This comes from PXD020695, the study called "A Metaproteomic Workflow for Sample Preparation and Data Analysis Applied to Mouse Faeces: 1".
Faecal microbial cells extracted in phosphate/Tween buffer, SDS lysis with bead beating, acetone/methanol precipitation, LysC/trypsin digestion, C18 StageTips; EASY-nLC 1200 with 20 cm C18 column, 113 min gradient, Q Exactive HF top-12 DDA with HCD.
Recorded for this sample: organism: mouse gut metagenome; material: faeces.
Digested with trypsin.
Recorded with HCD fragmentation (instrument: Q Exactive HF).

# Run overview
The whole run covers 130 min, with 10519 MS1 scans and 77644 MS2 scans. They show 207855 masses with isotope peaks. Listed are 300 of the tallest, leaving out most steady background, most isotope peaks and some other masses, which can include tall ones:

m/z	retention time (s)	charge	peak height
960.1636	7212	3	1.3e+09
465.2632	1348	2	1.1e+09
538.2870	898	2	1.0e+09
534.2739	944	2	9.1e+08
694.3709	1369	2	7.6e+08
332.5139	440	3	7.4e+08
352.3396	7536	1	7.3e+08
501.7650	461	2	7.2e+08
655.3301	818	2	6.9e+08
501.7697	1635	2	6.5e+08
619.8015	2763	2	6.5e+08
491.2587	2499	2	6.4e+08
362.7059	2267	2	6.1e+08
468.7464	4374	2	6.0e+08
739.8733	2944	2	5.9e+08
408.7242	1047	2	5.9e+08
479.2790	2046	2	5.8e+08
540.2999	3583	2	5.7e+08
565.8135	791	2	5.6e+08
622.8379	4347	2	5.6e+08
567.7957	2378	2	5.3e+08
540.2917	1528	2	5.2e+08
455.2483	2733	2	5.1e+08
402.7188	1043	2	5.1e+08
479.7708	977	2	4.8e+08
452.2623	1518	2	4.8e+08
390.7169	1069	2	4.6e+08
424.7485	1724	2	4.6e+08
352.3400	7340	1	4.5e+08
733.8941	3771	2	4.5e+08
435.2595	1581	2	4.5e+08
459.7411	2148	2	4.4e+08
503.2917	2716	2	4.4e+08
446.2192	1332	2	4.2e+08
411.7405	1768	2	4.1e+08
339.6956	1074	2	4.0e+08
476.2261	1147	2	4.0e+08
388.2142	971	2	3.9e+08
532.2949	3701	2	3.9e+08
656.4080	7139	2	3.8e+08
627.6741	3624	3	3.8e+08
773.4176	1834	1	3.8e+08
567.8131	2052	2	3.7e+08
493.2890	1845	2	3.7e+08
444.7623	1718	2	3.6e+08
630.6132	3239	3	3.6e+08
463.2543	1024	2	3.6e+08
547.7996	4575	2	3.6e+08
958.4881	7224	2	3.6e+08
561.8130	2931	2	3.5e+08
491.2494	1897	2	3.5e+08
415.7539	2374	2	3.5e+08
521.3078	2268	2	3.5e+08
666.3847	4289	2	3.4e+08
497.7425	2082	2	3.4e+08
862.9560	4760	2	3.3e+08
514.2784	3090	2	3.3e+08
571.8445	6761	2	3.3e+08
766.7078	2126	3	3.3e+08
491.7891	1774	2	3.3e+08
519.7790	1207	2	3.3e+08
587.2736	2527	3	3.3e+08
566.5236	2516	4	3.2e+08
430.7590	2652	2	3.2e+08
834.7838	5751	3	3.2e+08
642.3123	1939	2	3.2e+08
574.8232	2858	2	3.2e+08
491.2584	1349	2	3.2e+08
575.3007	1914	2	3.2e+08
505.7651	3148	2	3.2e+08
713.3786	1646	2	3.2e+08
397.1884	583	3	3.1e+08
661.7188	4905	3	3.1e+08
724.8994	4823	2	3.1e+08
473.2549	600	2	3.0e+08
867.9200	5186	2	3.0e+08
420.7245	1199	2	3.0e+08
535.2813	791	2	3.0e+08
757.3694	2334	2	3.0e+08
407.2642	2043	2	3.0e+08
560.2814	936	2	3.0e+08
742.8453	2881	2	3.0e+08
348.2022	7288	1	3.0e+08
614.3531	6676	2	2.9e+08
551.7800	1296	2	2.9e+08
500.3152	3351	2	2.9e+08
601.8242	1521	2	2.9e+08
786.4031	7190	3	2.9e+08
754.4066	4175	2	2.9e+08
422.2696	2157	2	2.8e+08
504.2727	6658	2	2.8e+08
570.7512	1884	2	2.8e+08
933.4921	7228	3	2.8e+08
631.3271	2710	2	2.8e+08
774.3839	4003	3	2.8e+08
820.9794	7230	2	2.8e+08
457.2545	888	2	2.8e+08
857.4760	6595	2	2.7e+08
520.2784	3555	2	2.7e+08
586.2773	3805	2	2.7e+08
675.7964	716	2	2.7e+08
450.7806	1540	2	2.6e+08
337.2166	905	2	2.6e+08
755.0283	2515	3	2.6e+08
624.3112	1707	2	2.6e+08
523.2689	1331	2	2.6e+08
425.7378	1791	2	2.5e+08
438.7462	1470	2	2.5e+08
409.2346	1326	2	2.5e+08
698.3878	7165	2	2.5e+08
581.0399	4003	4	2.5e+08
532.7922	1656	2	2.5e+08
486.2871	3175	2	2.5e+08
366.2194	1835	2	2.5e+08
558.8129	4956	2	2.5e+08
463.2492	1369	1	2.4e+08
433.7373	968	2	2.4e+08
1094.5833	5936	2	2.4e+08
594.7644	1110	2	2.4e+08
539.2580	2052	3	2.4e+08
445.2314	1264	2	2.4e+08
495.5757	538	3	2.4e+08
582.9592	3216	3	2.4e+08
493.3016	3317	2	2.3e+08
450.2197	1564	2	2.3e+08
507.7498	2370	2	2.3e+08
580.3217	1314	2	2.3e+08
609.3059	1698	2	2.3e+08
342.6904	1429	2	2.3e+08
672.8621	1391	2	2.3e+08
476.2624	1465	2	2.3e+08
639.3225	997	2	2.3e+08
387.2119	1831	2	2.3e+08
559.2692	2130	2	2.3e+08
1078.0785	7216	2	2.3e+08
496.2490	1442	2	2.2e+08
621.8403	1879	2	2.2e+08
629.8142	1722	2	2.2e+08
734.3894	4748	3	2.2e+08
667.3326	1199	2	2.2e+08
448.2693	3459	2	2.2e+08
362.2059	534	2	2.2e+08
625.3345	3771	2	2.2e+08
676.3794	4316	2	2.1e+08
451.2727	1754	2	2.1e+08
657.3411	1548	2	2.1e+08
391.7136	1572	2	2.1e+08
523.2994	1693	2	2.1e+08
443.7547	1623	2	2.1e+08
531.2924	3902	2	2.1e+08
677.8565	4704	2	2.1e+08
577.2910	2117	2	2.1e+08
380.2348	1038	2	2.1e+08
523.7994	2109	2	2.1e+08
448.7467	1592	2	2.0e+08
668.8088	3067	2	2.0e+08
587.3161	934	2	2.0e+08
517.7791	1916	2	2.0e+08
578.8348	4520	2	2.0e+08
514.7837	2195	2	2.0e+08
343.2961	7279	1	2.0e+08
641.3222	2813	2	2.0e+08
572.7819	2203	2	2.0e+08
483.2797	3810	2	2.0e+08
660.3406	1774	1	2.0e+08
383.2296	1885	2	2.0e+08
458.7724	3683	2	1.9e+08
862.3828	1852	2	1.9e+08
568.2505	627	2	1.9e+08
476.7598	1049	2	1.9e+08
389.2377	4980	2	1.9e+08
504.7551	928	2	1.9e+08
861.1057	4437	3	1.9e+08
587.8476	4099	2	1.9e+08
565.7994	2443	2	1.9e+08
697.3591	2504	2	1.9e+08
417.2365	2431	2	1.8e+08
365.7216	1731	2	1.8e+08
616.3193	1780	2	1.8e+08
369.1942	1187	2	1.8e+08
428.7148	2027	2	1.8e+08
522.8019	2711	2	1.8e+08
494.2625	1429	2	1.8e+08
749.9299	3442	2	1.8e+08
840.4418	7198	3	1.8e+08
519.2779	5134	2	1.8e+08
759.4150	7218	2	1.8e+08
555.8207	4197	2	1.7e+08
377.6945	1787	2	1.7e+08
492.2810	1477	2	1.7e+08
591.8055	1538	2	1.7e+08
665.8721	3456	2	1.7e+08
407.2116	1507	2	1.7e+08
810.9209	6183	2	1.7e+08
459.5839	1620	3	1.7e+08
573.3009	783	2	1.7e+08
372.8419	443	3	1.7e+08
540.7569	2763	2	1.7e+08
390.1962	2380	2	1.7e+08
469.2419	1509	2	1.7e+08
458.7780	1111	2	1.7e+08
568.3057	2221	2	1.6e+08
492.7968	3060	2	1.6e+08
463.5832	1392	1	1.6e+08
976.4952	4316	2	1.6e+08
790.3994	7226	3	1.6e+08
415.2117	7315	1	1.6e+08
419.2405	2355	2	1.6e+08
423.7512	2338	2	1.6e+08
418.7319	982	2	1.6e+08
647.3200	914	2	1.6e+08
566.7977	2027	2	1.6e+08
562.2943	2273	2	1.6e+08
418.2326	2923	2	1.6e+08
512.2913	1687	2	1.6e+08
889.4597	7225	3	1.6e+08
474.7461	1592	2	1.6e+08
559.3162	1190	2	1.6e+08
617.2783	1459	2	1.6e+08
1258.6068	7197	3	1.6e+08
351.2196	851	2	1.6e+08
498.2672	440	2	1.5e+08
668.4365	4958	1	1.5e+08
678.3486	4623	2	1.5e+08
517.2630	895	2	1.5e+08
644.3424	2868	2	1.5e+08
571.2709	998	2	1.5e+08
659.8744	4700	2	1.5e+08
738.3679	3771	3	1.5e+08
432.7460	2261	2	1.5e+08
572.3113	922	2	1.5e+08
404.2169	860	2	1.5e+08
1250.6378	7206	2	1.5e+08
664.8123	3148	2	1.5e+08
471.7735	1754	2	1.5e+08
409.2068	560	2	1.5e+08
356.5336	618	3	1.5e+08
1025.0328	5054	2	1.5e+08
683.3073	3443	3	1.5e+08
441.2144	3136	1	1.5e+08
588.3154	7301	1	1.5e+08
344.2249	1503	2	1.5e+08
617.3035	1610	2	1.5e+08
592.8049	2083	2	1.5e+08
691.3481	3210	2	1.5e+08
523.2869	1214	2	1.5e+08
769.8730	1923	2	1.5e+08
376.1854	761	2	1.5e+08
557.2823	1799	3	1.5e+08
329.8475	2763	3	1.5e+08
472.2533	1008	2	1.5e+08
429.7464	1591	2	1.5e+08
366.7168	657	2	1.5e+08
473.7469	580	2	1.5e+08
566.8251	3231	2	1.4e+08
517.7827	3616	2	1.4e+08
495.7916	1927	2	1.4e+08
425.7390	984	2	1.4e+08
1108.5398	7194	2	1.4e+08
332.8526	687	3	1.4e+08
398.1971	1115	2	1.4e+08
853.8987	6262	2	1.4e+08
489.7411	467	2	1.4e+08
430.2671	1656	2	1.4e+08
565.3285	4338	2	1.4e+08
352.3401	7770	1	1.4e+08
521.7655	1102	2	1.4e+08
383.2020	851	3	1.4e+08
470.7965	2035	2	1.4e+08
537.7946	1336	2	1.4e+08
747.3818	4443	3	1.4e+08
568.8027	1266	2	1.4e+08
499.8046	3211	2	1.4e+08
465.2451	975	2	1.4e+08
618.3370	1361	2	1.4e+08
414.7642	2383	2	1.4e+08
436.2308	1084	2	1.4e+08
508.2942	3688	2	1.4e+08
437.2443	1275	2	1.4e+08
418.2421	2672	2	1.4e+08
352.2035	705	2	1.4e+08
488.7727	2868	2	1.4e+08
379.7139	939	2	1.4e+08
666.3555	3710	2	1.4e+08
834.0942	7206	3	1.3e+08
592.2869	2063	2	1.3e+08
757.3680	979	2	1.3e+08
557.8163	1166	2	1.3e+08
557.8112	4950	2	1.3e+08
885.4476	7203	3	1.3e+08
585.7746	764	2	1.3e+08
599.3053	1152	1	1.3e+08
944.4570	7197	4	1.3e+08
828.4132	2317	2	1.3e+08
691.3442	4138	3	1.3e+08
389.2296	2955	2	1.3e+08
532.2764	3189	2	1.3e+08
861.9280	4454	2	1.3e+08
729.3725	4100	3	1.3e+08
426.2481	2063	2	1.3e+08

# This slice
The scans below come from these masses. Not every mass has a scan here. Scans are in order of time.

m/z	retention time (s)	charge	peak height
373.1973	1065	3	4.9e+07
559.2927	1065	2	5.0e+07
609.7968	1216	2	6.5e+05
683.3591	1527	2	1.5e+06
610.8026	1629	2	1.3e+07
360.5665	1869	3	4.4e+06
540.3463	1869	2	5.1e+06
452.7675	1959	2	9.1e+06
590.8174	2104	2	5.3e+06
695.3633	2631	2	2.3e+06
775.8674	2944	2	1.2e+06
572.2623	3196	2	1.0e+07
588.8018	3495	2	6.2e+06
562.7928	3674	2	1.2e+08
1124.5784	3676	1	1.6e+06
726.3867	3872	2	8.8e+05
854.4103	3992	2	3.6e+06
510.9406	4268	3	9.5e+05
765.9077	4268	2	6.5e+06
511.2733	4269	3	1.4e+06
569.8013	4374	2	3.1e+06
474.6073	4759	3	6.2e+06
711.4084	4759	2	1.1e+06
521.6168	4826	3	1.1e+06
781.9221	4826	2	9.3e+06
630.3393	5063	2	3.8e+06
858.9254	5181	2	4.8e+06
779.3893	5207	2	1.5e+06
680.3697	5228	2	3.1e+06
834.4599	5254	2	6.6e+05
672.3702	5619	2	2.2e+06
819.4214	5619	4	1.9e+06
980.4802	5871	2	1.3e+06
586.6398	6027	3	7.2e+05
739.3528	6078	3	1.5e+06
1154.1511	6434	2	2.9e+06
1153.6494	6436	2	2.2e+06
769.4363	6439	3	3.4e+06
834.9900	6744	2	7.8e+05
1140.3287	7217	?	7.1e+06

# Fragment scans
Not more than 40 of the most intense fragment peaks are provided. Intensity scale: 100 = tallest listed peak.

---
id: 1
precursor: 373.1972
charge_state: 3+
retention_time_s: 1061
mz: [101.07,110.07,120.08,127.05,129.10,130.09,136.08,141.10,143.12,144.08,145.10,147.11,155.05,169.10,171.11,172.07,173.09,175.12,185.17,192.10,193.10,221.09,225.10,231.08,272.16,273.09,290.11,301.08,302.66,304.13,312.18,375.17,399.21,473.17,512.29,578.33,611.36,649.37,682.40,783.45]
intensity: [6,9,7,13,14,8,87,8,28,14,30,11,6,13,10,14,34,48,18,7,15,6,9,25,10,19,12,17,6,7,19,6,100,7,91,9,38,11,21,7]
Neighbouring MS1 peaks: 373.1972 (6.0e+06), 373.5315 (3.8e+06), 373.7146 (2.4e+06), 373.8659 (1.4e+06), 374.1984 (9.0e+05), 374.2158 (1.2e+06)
Peptide call: NGYTAVISHR (99%)
Ions assigned: 399.21 -> y3; 512.29 -> y4; 136.08 -> Imm-Y; 175.12 -> y1; 611.36 -> y5; 173.09 -> int. TA; 145.10 -> int. TA-CO; 143.12 -> int. AV-CO; 682.40 -> y6; 312.18 -> y2; 193.10 -> int. GY-CO; 144.08 -> a2; 172.07 -> b2; 272.16 -> int. TAV; 171.11 -> int. AV; 110.07 -> Imm-H; 225.10 -> int. SH; 783.45 -> y7; 221.09 -> int. GY; 155.05 -> b2-NH3

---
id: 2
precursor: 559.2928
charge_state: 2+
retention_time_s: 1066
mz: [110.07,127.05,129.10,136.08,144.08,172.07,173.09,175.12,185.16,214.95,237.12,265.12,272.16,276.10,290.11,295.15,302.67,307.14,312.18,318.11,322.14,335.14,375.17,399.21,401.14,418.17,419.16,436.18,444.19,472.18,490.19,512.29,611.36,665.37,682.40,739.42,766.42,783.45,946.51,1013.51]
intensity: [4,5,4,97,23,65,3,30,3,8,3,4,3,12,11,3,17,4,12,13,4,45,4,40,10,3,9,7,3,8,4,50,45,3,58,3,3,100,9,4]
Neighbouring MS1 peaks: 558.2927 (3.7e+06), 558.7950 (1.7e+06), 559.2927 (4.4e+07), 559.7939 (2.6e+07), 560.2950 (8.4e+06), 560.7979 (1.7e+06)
The same neutral mass as scan 1, in a different charge state and at about the same time. The peaks in common include that scan's b2, y1, y2, y3, y4, y5, y6 and y7.
Peptide call: NGYTAVISHR (99%)
Ions assigned: 783.45 -> y7; 136.08 -> Imm-Y; 172.07 -> b2; 682.40 -> y6; 512.29 -> y4; 335.14 -> b3; 611.36 -> y5; 399.21 -> y3; 175.12 -> y1; 144.08 -> a2; 318.11 -> b3-NH3; 312.18 -> y2; 419.16 -> b4-NH3; 946.51 -> y8; 436.18 -> b4; 490.19 -> b5-NH3; 110.07 -> Imm-H; 322.14 -> int. GYT; 265.12 -> int. YT; 307.14 -> a3; 173.09 -> int. TA; 766.42 -> y7-NH3; 237.12 -> int. YT-CO; 272.16 -> int. TAV; 665.37 -> y6-NH3; 418.17 -> b4-H2O; 295.15 -> y2-NH3

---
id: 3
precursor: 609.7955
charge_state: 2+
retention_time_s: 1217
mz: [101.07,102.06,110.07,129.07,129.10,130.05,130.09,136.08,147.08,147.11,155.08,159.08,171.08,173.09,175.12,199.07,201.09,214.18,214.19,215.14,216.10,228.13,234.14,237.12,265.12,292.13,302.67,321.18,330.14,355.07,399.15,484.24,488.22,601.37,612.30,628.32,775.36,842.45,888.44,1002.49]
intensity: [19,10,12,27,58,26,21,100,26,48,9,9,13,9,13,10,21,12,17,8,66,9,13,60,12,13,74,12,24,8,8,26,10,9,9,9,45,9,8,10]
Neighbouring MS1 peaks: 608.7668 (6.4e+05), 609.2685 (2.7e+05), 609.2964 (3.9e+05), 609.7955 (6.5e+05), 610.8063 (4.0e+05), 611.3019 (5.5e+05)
Peptide call: TNNLYQYSSK at M+1 (99%)
Ions assigned: 136.08 -> Imm-Y; 216.10 -> b2; 129.10 -> y1-H2O; 147.11 -> y1; 775.36 -> y6; 484.24 -> y4; 330.14 -> b3; 130.09 -> y1-NH3; 101.07 -> Imm-Q; 292.13 -> int. YQ; 234.14 -> y2; 321.18 -> y3; 1002.49 -> y8; 199.07 -> b2-NH3; 612.30 -> y5; 228.13 -> int. NL; 888.44 -> y7

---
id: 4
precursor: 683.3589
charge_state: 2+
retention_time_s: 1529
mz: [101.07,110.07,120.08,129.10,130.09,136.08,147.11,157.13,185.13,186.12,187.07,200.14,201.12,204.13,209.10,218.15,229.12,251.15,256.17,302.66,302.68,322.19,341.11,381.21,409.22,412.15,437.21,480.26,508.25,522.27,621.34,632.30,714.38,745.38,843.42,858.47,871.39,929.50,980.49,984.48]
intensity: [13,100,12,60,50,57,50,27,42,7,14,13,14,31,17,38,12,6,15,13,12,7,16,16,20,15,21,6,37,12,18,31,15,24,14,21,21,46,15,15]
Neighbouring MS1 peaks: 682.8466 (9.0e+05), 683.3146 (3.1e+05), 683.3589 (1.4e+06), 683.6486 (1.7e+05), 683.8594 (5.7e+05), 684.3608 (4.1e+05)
Peptide call: GEIHALLGENGAGK (99%)
Ions assigned: 110.07 -> Imm-H; 129.10 -> y1-H2O; 130.09 -> y1-NH3; 147.11 -> y1; 929.50 -> y10; 185.13 -> int. AL; 508.25 -> b5; 632.30 -> y7; 204.13 -> y2; 157.13 -> int. AL-CO; 745.38 -> y8; 858.47 -> y9; 437.21 -> b4; 409.22 -> a4; 621.34 -> b6; 209.10 -> int. HA; 187.07 -> b2; 322.19 -> int. IHA; 186.12 -> y2-H2O; 251.15 -> int. IH; 480.26 -> a5

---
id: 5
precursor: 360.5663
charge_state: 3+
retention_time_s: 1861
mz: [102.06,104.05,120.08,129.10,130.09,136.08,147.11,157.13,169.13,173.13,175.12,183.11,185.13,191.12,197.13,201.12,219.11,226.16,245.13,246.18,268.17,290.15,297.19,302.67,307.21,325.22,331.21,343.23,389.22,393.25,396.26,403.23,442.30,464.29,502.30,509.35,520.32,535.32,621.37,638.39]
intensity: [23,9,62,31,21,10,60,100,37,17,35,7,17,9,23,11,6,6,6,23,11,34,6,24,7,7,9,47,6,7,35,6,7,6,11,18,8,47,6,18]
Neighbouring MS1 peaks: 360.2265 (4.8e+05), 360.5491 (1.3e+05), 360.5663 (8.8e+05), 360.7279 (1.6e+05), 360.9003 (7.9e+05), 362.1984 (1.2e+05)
Peptide call: KPVAIEVPVK (99%)
Ions assigned: 147.11 -> y1; 343.23 -> y3; 396.26 -> b4; 129.10 -> y1-H2O; 246.18 -> y2; 102.06 -> Imm-E; 130.09 -> y1-NH3; 638.39 -> b6; 509.35 -> b5; 268.17 -> int. PVA; 442.30 -> y4; 307.21 -> b3-H2O; 325.22 -> b3; 226.16 -> b2

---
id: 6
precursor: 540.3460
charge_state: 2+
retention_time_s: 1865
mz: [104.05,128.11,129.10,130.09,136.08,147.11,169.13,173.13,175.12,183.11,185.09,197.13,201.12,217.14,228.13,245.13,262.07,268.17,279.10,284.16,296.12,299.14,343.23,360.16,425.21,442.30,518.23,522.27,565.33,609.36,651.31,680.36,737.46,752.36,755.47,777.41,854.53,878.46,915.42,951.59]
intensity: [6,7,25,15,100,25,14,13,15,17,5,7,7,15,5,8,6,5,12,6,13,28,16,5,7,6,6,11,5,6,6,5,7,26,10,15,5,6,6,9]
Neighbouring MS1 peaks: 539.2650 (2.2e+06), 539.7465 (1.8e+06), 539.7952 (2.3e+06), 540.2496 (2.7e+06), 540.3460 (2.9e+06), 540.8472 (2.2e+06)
The same neutral mass as scan 5, in a different charge state and at about the same time. The peaks in common include scan 5's y1, y3 and y4.
Peptide call: KPVAIEVPVK (99%)
Ions assigned: 147.11 -> y1; 129.10 -> y1-H2O; 343.23 -> y3; 130.09 -> y1-NH3; 755.47 -> y7; 951.59 -> y9; 737.46 -> b7; 442.30 -> y4; 854.53 -> y8

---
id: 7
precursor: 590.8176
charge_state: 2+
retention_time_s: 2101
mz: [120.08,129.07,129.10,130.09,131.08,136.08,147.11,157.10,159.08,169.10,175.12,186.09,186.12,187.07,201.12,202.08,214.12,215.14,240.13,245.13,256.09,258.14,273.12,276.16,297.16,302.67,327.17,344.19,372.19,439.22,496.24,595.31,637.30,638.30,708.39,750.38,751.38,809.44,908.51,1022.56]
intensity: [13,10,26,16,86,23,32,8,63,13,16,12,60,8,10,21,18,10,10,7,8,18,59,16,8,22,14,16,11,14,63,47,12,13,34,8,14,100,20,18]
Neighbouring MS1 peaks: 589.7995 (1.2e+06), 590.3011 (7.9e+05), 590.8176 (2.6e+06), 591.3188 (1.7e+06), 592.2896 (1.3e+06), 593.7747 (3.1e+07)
Peptide call: SANVTLVGYEK (99%)
Ions assigned: 809.44 -> y7; 131.08 -> a2; 496.24 -> y4; 159.08 -> b2; 186.12 -> int. NV-CO; 273.12 -> b3; 595.31 -> y5; 708.39 -> y6; 147.11 -> y1; 129.10 -> y1-H2O; 136.08 -> Imm-Y; 908.51 -> y8; 258.14 -> y2-H2O; 214.12 -> int. NV; 1022.56 -> y9; 276.16 -> y2; 130.09 -> y1-NH3; 344.19 -> a4; 439.22 -> y3; 186.09 -> int. AN; 372.19 -> b4; 201.12 -> int. VT; 215.14 -> int. TL; 256.09 -> b3-NH3; 157.10 -> int. VG; 245.13 -> a3

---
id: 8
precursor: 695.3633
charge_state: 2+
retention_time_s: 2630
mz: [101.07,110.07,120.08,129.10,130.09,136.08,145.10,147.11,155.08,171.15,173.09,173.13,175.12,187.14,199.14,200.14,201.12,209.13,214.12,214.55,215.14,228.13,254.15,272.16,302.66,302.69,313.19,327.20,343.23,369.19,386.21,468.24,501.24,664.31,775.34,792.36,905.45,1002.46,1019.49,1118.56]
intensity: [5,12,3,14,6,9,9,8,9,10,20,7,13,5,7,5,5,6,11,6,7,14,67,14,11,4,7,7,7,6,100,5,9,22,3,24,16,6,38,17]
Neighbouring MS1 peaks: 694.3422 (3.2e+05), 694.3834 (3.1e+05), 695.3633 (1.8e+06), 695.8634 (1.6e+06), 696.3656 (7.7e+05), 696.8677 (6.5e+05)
Peptide call: ATVVNLQYDPNR (99%)
Ions assigned: 386.21 -> y3; 254.15 -> b3-H2O; 1019.49 -> y8; 792.36 -> y6; 664.31 -> y5; 173.09 -> b2; 1118.56 -> y9; 905.45 -> y7; 228.13 -> int. NL; 272.16 -> b3; 175.12 -> y1; 214.12 -> int. VN; 171.15 -> int. VV-CO; 501.24 -> y4; 155.08 -> b2-H2O; 145.10 -> a2; 136.08 -> Imm-Y; 173.13 -> int. TV-CO; 199.14 -> int. VV; 313.19 -> int. VVN; 327.20 -> int. VNL; 1002.46 -> y8-NH3; 369.19 -> y3-NH3; 101.07 -> Imm-Q; 200.14 -> int. NL-CO; 468.24 -> b5-NH3; 201.12 -> int. TV; 775.34 -> y6-NH3

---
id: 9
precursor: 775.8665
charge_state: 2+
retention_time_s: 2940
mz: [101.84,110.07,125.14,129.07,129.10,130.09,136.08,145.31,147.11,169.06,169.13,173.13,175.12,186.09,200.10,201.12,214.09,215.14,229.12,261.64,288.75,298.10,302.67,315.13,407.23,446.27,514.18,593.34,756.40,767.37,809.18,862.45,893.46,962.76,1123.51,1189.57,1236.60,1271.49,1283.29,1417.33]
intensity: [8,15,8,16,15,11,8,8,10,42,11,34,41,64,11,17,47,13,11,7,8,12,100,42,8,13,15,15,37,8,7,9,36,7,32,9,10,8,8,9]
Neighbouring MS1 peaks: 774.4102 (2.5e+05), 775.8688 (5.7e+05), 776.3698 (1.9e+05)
Peptide call: not identified

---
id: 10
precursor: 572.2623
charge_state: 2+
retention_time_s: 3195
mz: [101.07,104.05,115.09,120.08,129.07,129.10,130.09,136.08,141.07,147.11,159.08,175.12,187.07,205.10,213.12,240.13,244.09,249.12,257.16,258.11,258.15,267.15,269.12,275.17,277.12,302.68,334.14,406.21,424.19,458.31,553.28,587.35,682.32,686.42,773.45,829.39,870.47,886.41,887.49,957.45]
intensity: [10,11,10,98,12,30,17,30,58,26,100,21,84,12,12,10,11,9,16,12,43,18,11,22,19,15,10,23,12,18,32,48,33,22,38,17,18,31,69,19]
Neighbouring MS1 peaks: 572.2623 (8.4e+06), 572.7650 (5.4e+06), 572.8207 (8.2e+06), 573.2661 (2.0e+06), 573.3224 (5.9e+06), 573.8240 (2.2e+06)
Peptide call: ADAGFEFMQK (99%)
Ions assigned: 159.08 -> a2; 120.08 -> Imm-F; 187.07 -> b2; 258.15 -> y2-NH3; 682.32 -> y5; 553.28 -> y4; 886.41 -> y7; 129.10 -> y1-H2O; 147.11 -> y1; 406.21 -> y3; 275.17 -> y2; 277.12 -> int. FE; 957.45 -> y8; 130.09 -> y1-NH3; 829.39 -> y6; 257.16 -> y2-H2O; 129.07 -> int. AG; 205.10 -> int. GF; 258.11 -> b3; 424.19 -> int. FEF; 244.09 -> int. DAG; 104.05 -> Imm-M; 101.07 -> Imm-Q; 334.14 -> int. GFE; 249.12 -> int. FE-CO

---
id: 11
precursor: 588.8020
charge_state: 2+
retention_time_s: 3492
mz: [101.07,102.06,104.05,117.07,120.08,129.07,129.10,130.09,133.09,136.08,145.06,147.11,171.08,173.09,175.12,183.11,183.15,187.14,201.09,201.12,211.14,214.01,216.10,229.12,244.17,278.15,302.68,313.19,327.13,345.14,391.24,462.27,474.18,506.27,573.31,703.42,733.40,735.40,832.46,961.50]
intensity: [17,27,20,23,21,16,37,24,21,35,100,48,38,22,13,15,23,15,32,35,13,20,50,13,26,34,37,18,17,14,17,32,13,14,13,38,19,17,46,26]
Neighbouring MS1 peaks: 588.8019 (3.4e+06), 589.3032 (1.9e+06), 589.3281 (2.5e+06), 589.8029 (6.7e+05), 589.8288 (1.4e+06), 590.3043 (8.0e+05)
Peptide call: SGAEEIQALMK (99%)
Ions assigned: 145.06 -> b2; 216.10 -> b3; 147.11 -> y1; 832.46 -> y7; 703.42 -> y6; 129.10 -> y1-H2O; 278.15 -> y2; 462.27 -> y4; 201.09 -> int. AE; 102.06 -> Imm-E; 961.50 -> y8; 130.09 -> y1-NH3; 117.07 -> a2; 173.09 -> int. AE-CO; 104.05 -> Imm-M; 313.19 -> int. IQA; 101.07 -> Imm-Q; 327.13 -> b4-H2O; 391.24 -> y3; 129.07 -> int. GA; 345.14 -> b4; 573.31 -> y5-NH3; 474.18 -> b5

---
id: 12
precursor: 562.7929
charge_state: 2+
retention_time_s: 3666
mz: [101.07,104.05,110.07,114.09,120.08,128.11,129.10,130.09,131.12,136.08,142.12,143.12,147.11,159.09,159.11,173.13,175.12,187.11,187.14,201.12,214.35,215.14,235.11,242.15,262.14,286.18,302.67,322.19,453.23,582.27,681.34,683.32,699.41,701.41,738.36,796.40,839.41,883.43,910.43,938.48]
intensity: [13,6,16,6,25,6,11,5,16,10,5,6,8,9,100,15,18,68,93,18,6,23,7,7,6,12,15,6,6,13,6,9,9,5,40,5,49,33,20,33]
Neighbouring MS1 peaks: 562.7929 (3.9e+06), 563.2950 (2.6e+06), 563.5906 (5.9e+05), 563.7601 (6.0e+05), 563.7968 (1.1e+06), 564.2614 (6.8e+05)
Peptide call: SVVTGVEMFR (99%)
Ions assigned: 159.11 -> a2; 187.11 -> b2; 839.41 -> y7; 738.36 -> y6; 938.48 -> y8; 120.08 -> Imm-F; 201.12 -> int. VT; 175.12 -> y1; 173.13 -> int. VT-CO; 582.27 -> y4; 286.18 -> b3; 104.05 -> Imm-M; 681.34 -> y5; 322.19 -> y2; 453.23 -> y3

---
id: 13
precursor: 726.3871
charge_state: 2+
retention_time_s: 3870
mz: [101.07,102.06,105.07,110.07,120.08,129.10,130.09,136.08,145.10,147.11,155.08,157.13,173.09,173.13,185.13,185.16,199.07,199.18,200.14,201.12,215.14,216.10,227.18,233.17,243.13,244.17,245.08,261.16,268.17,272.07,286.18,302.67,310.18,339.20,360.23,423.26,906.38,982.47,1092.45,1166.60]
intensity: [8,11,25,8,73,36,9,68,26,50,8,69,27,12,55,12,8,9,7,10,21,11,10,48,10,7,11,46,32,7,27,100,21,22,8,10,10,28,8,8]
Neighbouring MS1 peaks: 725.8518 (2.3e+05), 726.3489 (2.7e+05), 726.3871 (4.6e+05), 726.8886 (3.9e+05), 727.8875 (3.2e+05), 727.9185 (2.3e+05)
Peptide call: ALTALSDEEVIYK (99%)
Ions assigned: 157.13 -> a2; 136.08 -> Imm-Y; 185.13 -> b2; 147.11 -> y1; 129.10 -> y1-H2O; 268.17 -> b3-H2O; 982.47 -> y8; 286.18 -> b3; 173.09 -> int. TA; 145.10 -> int. TA-CO; 339.20 -> b4-H2O; 310.18 -> y2; 215.14 -> int. LT; 173.13 -> int. LS-CO; 245.08 -> int. DE; 102.06 -> Imm-E; 201.12 -> int. LS; 423.26 -> y3; 130.09 -> y1-NH3; 1166.60 -> y10; 155.08 -> int. TA-H2O

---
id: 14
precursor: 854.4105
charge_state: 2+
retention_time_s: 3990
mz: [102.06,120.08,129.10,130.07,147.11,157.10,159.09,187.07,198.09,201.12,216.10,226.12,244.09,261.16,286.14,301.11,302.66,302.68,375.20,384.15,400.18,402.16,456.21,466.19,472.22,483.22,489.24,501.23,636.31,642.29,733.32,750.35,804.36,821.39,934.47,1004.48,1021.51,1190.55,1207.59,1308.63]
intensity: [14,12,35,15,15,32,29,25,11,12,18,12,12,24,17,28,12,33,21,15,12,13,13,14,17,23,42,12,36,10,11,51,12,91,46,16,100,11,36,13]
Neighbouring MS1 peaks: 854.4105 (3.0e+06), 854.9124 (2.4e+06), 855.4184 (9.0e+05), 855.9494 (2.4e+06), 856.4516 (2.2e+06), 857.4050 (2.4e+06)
Peptide call: VGENTWSIANFNNNK (99%)
Ions assigned: 1021.51 -> y9; 821.39 -> y7; 750.35 -> y6; 934.47 -> y8; 489.24 -> y4; 1207.59 -> y10; 636.31 -> y5; 129.10 -> a2; 157.10 -> b2; 159.09 -> Imm-W; 301.11 -> int. GEN; 187.07 -> int. GE; 261.16 -> y2; 483.22 -> b5-H2O; 375.20 -> y3; 216.10 -> int. NT; 286.14 -> b3; 472.22 -> y4-NH3; 1004.48 -> y9-NH3; 147.11 -> y1; 102.06 -> Imm-E; 402.16 -> int. GENT; 1308.63 -> y11; 804.36 -> y7-NH3; 501.23 -> b5; 201.12 -> int. SI; 120.08 -> Imm-F; 244.09 -> int. EN; 400.18 -> b4; 198.09 -> int. NT-H2O; 1190.55 -> y10-NH3; 733.32 -> y6-NH3

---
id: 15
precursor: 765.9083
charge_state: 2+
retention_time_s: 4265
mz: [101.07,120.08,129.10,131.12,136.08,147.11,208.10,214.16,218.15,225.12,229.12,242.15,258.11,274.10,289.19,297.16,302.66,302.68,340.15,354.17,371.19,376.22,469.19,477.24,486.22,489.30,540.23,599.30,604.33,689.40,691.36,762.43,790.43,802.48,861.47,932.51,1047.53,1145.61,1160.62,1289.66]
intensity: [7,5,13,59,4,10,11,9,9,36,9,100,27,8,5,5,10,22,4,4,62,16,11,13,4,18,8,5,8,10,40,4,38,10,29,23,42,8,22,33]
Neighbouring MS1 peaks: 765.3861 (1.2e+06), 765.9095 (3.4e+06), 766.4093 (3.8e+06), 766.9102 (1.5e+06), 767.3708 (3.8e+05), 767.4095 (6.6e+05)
Peptide call: IQELDAAVSDLSAAK (99%)
Ions assigned: 242.15 -> b2; 371.19 -> b3; 1047.53 -> y11; 691.36 -> y7; 790.43 -> y8; 225.12 -> b2-NH3; 1289.66 -> y13; 861.47 -> y9; 258.11 -> int. QE; 932.51 -> y10; 1160.62 -> y12; 489.30 -> y5; 376.22 -> y4; 129.10 -> y1-H2O; 147.11 -> y1; 218.15 -> y2; 229.12 -> int. LD; 214.16 -> a2; 604.33 -> y6; 101.07 -> Imm-Q; 599.30 -> b5; 289.19 -> y3; 354.17 -> b3-NH3; 486.22 -> int. QELD

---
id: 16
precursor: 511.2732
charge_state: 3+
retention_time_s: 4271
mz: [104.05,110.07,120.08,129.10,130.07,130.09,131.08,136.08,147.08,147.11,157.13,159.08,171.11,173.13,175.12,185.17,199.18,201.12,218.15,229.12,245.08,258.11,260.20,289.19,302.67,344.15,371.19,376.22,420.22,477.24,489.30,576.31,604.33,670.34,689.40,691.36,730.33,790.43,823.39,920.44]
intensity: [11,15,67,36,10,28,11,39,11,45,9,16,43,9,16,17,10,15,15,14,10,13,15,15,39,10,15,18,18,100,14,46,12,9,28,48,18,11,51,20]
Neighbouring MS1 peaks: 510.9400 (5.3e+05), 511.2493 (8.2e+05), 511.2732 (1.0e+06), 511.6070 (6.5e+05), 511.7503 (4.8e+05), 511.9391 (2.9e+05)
Peptide call: IQELDAAVSDLSAAK at M+1 (99%)
Ions assigned: 691.36 -> y7; 147.11 -> y1; 302.67 -> y6++; 129.10 -> y1-H2O; 130.09 -> y1-NH3; 376.22 -> y4; 371.19 -> b3; 218.15 -> y2; 289.19 -> y3; 201.12 -> y2-NH3; 489.30 -> y5; 258.11 -> int. DAA; 604.33 -> y6; 790.43 -> y8; 670.34 -> b6

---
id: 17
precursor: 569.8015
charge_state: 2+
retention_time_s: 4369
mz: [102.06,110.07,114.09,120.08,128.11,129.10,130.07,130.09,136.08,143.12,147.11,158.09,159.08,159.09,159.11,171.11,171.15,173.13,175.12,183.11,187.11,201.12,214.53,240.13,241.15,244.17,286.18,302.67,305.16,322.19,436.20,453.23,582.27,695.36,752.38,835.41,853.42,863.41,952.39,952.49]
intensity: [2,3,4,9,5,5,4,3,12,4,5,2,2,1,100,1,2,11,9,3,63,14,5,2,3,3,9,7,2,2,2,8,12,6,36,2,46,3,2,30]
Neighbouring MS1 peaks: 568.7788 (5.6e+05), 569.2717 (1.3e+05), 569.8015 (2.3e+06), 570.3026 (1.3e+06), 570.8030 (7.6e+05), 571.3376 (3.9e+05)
Peptide call: SVVTGVE[Methyl]MFR (35%)
Ions assigned: 159.11 -> a2; 187.11 -> b2; 853.42 -> y7; 752.38 -> y6; 952.49 -> y8; 201.12 -> int. VT; 173.13 -> int. VT-CO; 120.08 -> Imm-F; 286.18 -> b3; 175.12 -> y1; 453.23 -> y3; 695.36 -> y5; 183.11 -> int. VT-H2O; 305.16 -> y2-NH3; 835.41 -> y7-H2O; 159.08 -> int. TG; 158.09 -> y1-NH3; 322.19 -> y2; 436.20 -> y3-NH3

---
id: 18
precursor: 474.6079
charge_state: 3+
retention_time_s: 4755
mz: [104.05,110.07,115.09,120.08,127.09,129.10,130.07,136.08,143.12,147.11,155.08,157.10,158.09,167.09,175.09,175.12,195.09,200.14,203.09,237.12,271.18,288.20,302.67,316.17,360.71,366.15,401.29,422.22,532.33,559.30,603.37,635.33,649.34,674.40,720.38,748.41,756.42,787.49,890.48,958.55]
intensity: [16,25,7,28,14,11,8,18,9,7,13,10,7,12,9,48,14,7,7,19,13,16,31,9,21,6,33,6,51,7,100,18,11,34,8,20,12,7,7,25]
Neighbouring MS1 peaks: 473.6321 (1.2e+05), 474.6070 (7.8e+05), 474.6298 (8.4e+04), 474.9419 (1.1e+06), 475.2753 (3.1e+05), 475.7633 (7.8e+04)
Peptide call: VGIGHGNLAAMLLR (99%)
Ions assigned: 603.37 -> y5; 532.33 -> y4; 175.12 -> y1; 674.40 -> y6; 401.29 -> y3; 110.07 -> Imm-H; 958.55 -> y9; 748.41 -> b8; 635.33 -> b7; 288.20 -> y2; 104.05 -> Imm-M; 195.09 -> int. GH; 271.18 -> y2-NH3; 167.09 -> int. GH-CO; 129.10 -> a2; 157.10 -> b2; 316.17 -> int. AML; 175.09 -> int. AM-CO; 158.09 -> y1-NH3; 787.49 -> y7; 203.09 -> int. AM; 559.30 -> b12-NH3++; 890.48 -> b10; 366.15 -> int. GHGN; 422.22 -> int. HGNL

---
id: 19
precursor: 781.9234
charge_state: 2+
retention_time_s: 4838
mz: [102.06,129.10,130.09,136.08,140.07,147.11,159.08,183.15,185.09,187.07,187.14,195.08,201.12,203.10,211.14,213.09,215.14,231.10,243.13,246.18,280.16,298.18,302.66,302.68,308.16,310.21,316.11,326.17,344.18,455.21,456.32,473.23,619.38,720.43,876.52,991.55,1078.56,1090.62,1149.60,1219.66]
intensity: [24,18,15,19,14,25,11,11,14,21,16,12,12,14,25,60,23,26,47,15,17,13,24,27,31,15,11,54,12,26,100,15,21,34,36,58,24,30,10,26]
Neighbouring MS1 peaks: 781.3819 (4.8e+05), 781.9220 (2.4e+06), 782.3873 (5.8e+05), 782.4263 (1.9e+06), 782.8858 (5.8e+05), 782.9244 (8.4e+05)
Peptide call: ETIEVDGVTYPLVK (99%)
Ions assigned: 456.32 -> y4; 213.09 -> b2-H2O; 991.55 -> y9; 326.17 -> b3-H2O; 243.13 -> int. IE; 876.52 -> y8; 720.43 -> y6; 1090.62 -> y10; 1219.66 -> y11; 231.10 -> b2; 455.21 -> b4-H2O; 211.14 -> int. PL; 147.11 -> y1; 102.06 -> a1; 215.14 -> int. TI; 619.38 -> y5; 136.08 -> Imm-Y; 129.10 -> y1-H2O; 187.14 -> int. TI-CO; 130.09 -> y1-NH3; 310.21 -> int. PLV; 246.18 -> y2; 473.23 -> b4; 203.10 -> a2; 201.12 -> int. VT; 344.18 -> b3; 183.15 -> int. PL-CO

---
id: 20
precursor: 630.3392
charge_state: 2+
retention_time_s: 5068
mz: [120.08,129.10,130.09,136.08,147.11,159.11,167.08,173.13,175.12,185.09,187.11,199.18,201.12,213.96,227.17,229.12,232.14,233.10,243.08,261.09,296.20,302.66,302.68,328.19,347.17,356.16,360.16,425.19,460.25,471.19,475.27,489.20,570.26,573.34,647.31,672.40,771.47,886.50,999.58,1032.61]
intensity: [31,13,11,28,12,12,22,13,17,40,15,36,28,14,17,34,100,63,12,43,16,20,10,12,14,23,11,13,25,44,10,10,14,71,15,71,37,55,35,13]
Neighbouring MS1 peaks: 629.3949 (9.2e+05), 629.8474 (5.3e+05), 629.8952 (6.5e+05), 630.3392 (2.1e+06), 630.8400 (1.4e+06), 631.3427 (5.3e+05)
Peptide call: EMLDVVIIDGR (65%); EMLDVVLIDGR (35%)
I/L variants: identical fragment masses.
Ions assigned under the best match: 232.14 -> y2; 573.34 -> y5; 672.40 -> y6; 233.10 -> a2; 886.50 -> y8; 471.19 -> b4-H2O; 261.09 -> b2; 771.47 -> y7; 199.18 -> int. II-CO; 999.58 -> y9; 229.12 -> int. LD; 201.12 -> int. LD-CO; 460.25 -> y4; 356.16 -> b3-H2O; 175.12 -> y1; 227.17 -> int. II; 347.17 -> y3; 570.26 -> b5-H2O; 328.19 -> int. LDV; 243.08 -> b2-H2O; 360.16 -> int. MLD; 489.20 -> b4

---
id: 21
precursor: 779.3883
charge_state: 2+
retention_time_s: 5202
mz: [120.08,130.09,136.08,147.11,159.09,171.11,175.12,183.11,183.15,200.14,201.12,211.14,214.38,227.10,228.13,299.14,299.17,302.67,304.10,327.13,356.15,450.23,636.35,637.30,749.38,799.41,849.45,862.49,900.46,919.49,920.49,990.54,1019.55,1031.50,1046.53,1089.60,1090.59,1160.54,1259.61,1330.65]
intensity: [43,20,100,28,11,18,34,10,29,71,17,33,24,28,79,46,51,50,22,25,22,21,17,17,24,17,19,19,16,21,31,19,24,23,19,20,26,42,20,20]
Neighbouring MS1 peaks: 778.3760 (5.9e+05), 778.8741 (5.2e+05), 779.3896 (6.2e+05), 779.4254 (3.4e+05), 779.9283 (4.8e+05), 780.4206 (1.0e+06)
Peptide call: DMGYAVAVIADSTSR at M+2 (70%)
Ions assigned: 136.08 -> Imm-Y; 175.12 -> y1; 920.49 -> y9 13C; 749.38 -> y7; 304.10 -> b3; 450.23 -> y4; 919.49 -> y9

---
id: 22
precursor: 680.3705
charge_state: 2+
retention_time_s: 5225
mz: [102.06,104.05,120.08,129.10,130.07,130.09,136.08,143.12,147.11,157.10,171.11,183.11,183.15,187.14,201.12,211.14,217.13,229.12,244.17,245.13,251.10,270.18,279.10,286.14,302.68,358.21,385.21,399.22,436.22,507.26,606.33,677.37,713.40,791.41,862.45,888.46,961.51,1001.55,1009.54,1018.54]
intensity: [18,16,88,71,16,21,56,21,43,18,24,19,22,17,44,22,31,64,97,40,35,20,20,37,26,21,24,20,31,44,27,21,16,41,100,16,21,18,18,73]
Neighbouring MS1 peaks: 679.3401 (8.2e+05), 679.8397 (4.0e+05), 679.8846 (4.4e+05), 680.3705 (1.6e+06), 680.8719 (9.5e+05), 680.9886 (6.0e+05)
Peptide call: LN[Deamidated]LGVANAVAAAM[Oxidation]K (98%)
Ions assigned: 862.45 -> y9; 1018.54 -> y11; 129.10 -> y1-H2O; 229.12 -> b2; 201.12 -> a2; 507.26 -> y5; 147.11 -> y1; 791.41 -> y8; 286.14 -> int. N[Deamidated]LG; 436.22 -> y4; 606.33 -> y6; 385.21 -> int. N[Deamidated]LGV; 171.11 -> int. LG; 130.09 -> y1-NH3; 961.51 -> y10; 143.12 -> int. LG-CO; 677.37 -> y7; 399.22 -> b4; 270.18 -> int. LGV; 157.10 -> int. GV; 104.05 -> Imm-M

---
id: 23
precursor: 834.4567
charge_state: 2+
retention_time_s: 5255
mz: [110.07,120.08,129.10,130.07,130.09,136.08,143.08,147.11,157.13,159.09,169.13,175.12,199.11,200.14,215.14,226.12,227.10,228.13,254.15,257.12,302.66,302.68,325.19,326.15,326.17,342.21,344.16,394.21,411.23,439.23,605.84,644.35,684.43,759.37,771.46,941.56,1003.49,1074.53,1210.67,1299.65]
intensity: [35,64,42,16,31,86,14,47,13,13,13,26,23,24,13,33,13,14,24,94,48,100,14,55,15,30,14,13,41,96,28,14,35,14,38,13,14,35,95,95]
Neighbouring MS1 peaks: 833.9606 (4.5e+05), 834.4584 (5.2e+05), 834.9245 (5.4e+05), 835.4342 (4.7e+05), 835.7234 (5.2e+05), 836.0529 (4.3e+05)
Peptide call: GTIGGAPGDGLSPLDIVK at M+1 (90%)
Ions assigned: 439.23 -> b6-H2O; 1210.67 -> y12; 147.11 -> y1; 129.10 -> y1-H2O; 771.46 -> y7; 684.43 -> y6; 226.12 -> int. GAP; 130.09 -> y1-NH3; 605.84 -> y12++; 254.15 -> b3-H2O; 326.17 -> int. PLD; 228.13 -> int. IGG; 941.56 -> y9

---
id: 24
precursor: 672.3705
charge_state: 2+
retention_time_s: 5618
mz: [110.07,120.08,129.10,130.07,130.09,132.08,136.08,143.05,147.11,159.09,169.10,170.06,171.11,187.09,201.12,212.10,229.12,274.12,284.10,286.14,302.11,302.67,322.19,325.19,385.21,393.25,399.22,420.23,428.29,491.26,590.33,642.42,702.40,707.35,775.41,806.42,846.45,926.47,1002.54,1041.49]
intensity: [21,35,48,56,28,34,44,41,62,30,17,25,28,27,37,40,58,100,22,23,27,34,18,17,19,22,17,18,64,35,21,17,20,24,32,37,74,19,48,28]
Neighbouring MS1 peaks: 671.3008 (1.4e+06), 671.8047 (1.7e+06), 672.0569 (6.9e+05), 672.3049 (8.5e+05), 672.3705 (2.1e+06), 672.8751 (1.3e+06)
Relative to scan 22, this peptide measures about 16.00 Da lighter. Recurring here: scan 22's b2, b4 and y1. Shifted by that mass: that scan's y4 to 420.23, y5 to 491.26, y6 to 590.33, y8 to 775.41, y9 to 846.45.
Peptide call: LN[Deamidated]LGVANAVAAAMK (98%)
Ions assigned: 846.45 -> y9; 147.11 -> y1; 229.12 -> b2; 1002.54 -> y11; 129.10 -> y1-H2O; 201.12 -> a2; 491.26 -> y5; 775.41 -> y8; 130.09 -> y1-NH3; 286.14 -> int. N[Deamidated]LG; 590.33 -> y6; 385.21 -> int. N[Deamidated]LGV; 420.23 -> y4; 399.22 -> b4

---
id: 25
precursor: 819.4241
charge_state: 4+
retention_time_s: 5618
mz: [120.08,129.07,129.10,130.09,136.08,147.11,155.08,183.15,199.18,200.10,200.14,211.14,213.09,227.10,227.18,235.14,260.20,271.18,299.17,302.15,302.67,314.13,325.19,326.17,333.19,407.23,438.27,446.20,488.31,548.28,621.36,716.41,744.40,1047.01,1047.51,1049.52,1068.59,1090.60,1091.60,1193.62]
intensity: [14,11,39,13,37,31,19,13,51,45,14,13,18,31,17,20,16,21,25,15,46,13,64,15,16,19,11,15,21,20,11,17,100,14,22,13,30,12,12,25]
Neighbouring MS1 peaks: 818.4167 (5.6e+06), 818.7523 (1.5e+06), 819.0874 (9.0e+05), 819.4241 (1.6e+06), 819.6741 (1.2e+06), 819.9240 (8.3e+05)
Peptide call: RYEVPVPLNIPDTPTSSEENRLYDVEIK at M+1 (85%)
Ions assigned: 744.40 -> b6; 325.19 -> int. PLN; 129.10 -> y1-H2O; 136.08 -> Imm-Y; 147.11 -> y1; 1068.59 -> b9; 1047.51 -> y18++ 13C; 488.31 -> y4; 548.28 -> b4; 716.41 -> a6; 260.20 -> y2; 326.17 -> int. EVP; 1047.01 -> y18++; 314.13 -> int. PDT; 130.09 -> y1-NH3; 438.27 -> int. PLNI

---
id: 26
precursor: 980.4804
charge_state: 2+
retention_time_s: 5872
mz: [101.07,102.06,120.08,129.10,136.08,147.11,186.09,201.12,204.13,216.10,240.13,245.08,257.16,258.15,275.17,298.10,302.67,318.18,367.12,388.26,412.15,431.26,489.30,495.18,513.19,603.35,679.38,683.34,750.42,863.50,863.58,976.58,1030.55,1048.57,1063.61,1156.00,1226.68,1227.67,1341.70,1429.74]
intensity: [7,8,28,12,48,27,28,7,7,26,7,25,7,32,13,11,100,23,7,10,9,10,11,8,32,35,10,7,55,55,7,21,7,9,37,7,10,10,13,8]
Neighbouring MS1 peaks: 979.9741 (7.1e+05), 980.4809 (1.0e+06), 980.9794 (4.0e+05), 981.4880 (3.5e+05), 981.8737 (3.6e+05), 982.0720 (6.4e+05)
Peptide call: EDANTSDYSIIFNTLQK at M+1 (90%)
Ions assigned: 750.42 -> y6; 863.50 -> y7; 136.08 -> Imm-Y; 1063.61 -> y9; 603.35 -> y5; 513.19 -> b5-H2O; 258.15 -> y2-NH3; 120.08 -> Imm-F; 186.09 -> int. AN; 147.11 -> y1; 216.10 -> int. NT; 245.08 -> b2; 976.58 -> y8; 275.17 -> y2; 1341.70 -> y11; 129.10 -> y1-H2O; 298.10 -> b3-H2O; 489.30 -> y4; 388.26 -> y3; 1226.68 -> y10; 412.15 -> b4-H2O; 102.06 -> a1; 257.16 -> y2-H2O; 101.07 -> Imm-Q; 201.12 -> int. SI

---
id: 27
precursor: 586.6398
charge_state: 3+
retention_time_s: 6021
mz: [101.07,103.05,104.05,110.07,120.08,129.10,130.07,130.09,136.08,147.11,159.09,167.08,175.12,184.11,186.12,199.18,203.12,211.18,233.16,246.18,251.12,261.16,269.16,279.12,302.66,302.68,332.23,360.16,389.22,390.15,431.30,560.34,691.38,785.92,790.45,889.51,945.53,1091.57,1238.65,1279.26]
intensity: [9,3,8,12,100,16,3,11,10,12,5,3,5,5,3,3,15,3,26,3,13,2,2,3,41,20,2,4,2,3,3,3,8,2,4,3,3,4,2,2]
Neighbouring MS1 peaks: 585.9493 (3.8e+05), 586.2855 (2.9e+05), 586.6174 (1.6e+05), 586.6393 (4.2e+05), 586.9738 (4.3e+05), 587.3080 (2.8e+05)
Peptide call: FIQMFSDVVMEVGKK (99%)
Ions assigned: 120.08 -> Imm-F; 233.16 -> a2; 129.10 -> y1-H2O; 251.12 -> int. MF-CO; 147.11 -> y1; 130.09 -> y1-NH3; 101.07 -> Imm-Q; 104.05 -> Imm-M; 691.38 -> y6; 360.16 -> int. VME; 790.45 -> y7; 1091.57 -> y10; 431.30 -> y4; 889.51 -> y8; 186.12 -> int. GK; 560.34 -> y5; 279.12 -> int. MF; 332.23 -> y3; 261.16 -> b2; 389.22 -> b3; 1238.65 -> y11

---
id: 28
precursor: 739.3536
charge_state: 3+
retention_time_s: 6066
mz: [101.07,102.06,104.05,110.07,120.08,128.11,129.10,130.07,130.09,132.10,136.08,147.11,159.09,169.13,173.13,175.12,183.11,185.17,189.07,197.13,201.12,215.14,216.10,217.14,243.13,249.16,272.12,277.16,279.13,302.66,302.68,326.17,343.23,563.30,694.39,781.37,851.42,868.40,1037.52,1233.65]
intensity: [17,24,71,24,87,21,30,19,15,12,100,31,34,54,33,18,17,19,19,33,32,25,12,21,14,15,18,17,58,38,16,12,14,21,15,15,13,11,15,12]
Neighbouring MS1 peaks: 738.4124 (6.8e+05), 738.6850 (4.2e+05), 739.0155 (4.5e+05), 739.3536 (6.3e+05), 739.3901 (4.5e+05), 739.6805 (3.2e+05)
Peptide call: VTMQNLFHDGGFSSMGMSLR at M+1 (80%)
Ions assigned: 120.08 -> Imm-F; 104.05 -> Imm-M; 173.13 -> a2; 201.12 -> b2; 110.07 -> Imm-H; 563.30 -> y5; 175.12 -> y1; 101.07 -> Imm-Q; 183.11 -> b2-H2O; 781.37 -> y7; 868.40 -> y8

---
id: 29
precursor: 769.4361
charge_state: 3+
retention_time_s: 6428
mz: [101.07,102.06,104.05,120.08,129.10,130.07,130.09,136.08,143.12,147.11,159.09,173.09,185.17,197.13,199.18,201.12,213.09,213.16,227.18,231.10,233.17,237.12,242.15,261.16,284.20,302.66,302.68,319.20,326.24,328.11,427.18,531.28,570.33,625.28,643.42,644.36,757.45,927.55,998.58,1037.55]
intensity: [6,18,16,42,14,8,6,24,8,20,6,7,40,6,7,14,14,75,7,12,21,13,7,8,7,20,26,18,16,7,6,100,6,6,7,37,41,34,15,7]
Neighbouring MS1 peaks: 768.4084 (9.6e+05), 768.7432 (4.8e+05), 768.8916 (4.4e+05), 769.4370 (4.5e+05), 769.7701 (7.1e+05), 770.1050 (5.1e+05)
Peptide call: VLISPTPAEEVTAAGIIIPDTAK (90%)
Ions assigned: 531.28 -> y5; 213.16 -> b2; 757.45 -> y7; 185.17 -> a2; 644.36 -> y6; 927.55 -> y9; 147.11 -> y1; 102.06 -> Imm-E; 319.20 -> y3; 326.24 -> b3; 998.58 -> y10; 129.10 -> y1-H2O; 201.12 -> y2-NH3; 213.09 -> int. PD; 242.15 -> int. AGI; 227.18 -> int. LI; 173.09 -> int. TA; 199.18 -> int. LI-CO; 1037.55 -> b10; 284.20 -> int. GII; 130.09 -> y1-NH3; 625.28 -> int. PTPAEE; 427.18 -> int. PAEE

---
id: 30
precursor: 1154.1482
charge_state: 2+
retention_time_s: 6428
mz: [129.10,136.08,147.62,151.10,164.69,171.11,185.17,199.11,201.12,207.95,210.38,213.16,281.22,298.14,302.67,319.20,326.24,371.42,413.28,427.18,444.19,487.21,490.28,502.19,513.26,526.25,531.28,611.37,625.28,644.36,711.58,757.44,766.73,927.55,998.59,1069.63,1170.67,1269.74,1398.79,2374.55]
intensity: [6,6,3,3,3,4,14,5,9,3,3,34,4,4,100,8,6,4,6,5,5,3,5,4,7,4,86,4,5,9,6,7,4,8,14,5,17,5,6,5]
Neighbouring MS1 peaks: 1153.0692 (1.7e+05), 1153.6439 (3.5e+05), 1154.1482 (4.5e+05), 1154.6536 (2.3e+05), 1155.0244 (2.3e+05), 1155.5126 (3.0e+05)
Peptide call: VLISPTPAEEVTAAGIIIPDTAK at M+1 (99%)
Ions assigned: 531.28 -> y5; 213.16 -> b2; 1170.67 -> y12; 185.17 -> a2; 998.59 -> y10; 201.12 -> y2-NH3; 644.36 -> y6; 319.20 -> y3; 927.55 -> y9; 757.44 -> y7; 513.26 -> y5-H2O; 129.10 -> y1-H2O; 413.28 -> b4; 326.24 -> b3; 1398.79 -> y14; 199.11 -> int. PT; 625.28 -> int. PTPAEE; 1269.74 -> y13; 1069.63 -> y11; 427.18 -> int. PAEE; 298.14 -> int. PAE; 171.11 -> int. GI; 611.37 -> b6; 526.25 -> int. PAEEV

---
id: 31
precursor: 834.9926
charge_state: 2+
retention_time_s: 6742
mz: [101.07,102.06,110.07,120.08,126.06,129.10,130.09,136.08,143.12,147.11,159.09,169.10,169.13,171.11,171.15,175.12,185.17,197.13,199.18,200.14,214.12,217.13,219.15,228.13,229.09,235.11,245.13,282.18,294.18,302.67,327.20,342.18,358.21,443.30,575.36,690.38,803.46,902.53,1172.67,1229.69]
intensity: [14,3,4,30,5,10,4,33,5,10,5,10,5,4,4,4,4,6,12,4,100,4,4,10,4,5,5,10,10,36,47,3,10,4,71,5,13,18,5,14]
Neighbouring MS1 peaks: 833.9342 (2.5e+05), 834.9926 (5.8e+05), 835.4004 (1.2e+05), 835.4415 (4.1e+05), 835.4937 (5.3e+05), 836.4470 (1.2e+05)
Peptide call: VNIIGNGVVLDPALFK (99%)
Ions assigned: 214.12 -> b2; 575.36 -> y5; 327.20 -> b3; 120.08 -> Imm-F; 902.53 -> y8; 1229.69 -> y12; 803.46 -> y7; 282.18 -> int. PAL; 147.11 -> y1; 228.13 -> int. NI; 129.10 -> y1-H2O; 169.10 -> int. PA; 294.18 -> y2; 690.38 -> y6; 1172.67 -> y11; 143.12 -> int. IG-CO; 130.09 -> y1-NH3; 171.11 -> int. IG; 200.14 -> int. NI-CO; 229.09 -> int. GNG; 342.18 -> int. IGNG

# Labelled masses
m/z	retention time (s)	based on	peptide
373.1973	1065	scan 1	NGYTAVISHR
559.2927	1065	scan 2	NGYTAVISHR
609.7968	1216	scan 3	TNNLYQYSSK at M+1
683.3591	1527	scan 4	GEIHALLGENGAGK
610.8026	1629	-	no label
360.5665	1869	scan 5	KPVAIEVPVK
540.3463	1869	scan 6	KPVAIEVPVK
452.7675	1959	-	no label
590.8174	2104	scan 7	SANVTLVGYEK
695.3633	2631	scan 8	ATVVNLQYDPNR
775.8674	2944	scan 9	no label
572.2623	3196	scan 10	ADAGFEFMQK
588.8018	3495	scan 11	SGAEEIQALMK
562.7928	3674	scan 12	SVVTGVEMFR
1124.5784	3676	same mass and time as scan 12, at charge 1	SVVTGVEMFR
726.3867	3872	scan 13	ALTALSDEEVIYK
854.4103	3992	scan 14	VGENTWSIANFNNNK
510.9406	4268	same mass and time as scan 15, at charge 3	IQELDAAVSDLSAAK
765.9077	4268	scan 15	IQELDAAVSDLSAAK
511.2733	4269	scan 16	IQELDAAVSDLSAAK at M+1
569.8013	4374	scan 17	SVVTGVE[Methyl]MFR (only a guess)
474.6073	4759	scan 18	VGIGHGNLAAMLLR
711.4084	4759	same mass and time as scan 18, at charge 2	VGIGHGNLAAMLLR
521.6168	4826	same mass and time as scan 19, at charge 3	ETIEVDGVTYPLVK
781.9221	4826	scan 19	ETIEVDGVTYPLVK
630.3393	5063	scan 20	EMLDVVIIDGR (I or L uncertain)
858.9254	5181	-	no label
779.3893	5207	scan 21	DMGYAVAVIADSTSR at M+2 (uncertain)
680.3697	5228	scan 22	LN[Deamidated]LGVANAVAAAM[Oxidation]K
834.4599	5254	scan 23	GTIGGAPGDGLSPLDIVK at M+1
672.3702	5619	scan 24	LN[Deamidated]LGVANAVAAAMK
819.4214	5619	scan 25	RYEVPVPLNIPDTPTSSEENRLYDVEIK at M+1
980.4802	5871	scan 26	EDANTSDYSIIFNTLQK at M+1
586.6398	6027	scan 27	FIQMFSDVVMEVGKK
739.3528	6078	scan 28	VTMQNLFHDGGFSSMGMSLR at M+1 (uncertain)
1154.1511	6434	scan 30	VLISPTPAEEVTAAGIIIPDTAK at M+1
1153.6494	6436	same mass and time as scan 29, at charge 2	VLISPTPAEEVTAAGIIIPDTAK
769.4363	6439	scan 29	VLISPTPAEEVTAAGIIIPDTAK
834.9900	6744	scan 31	VNIIGNGVVLDPALFK
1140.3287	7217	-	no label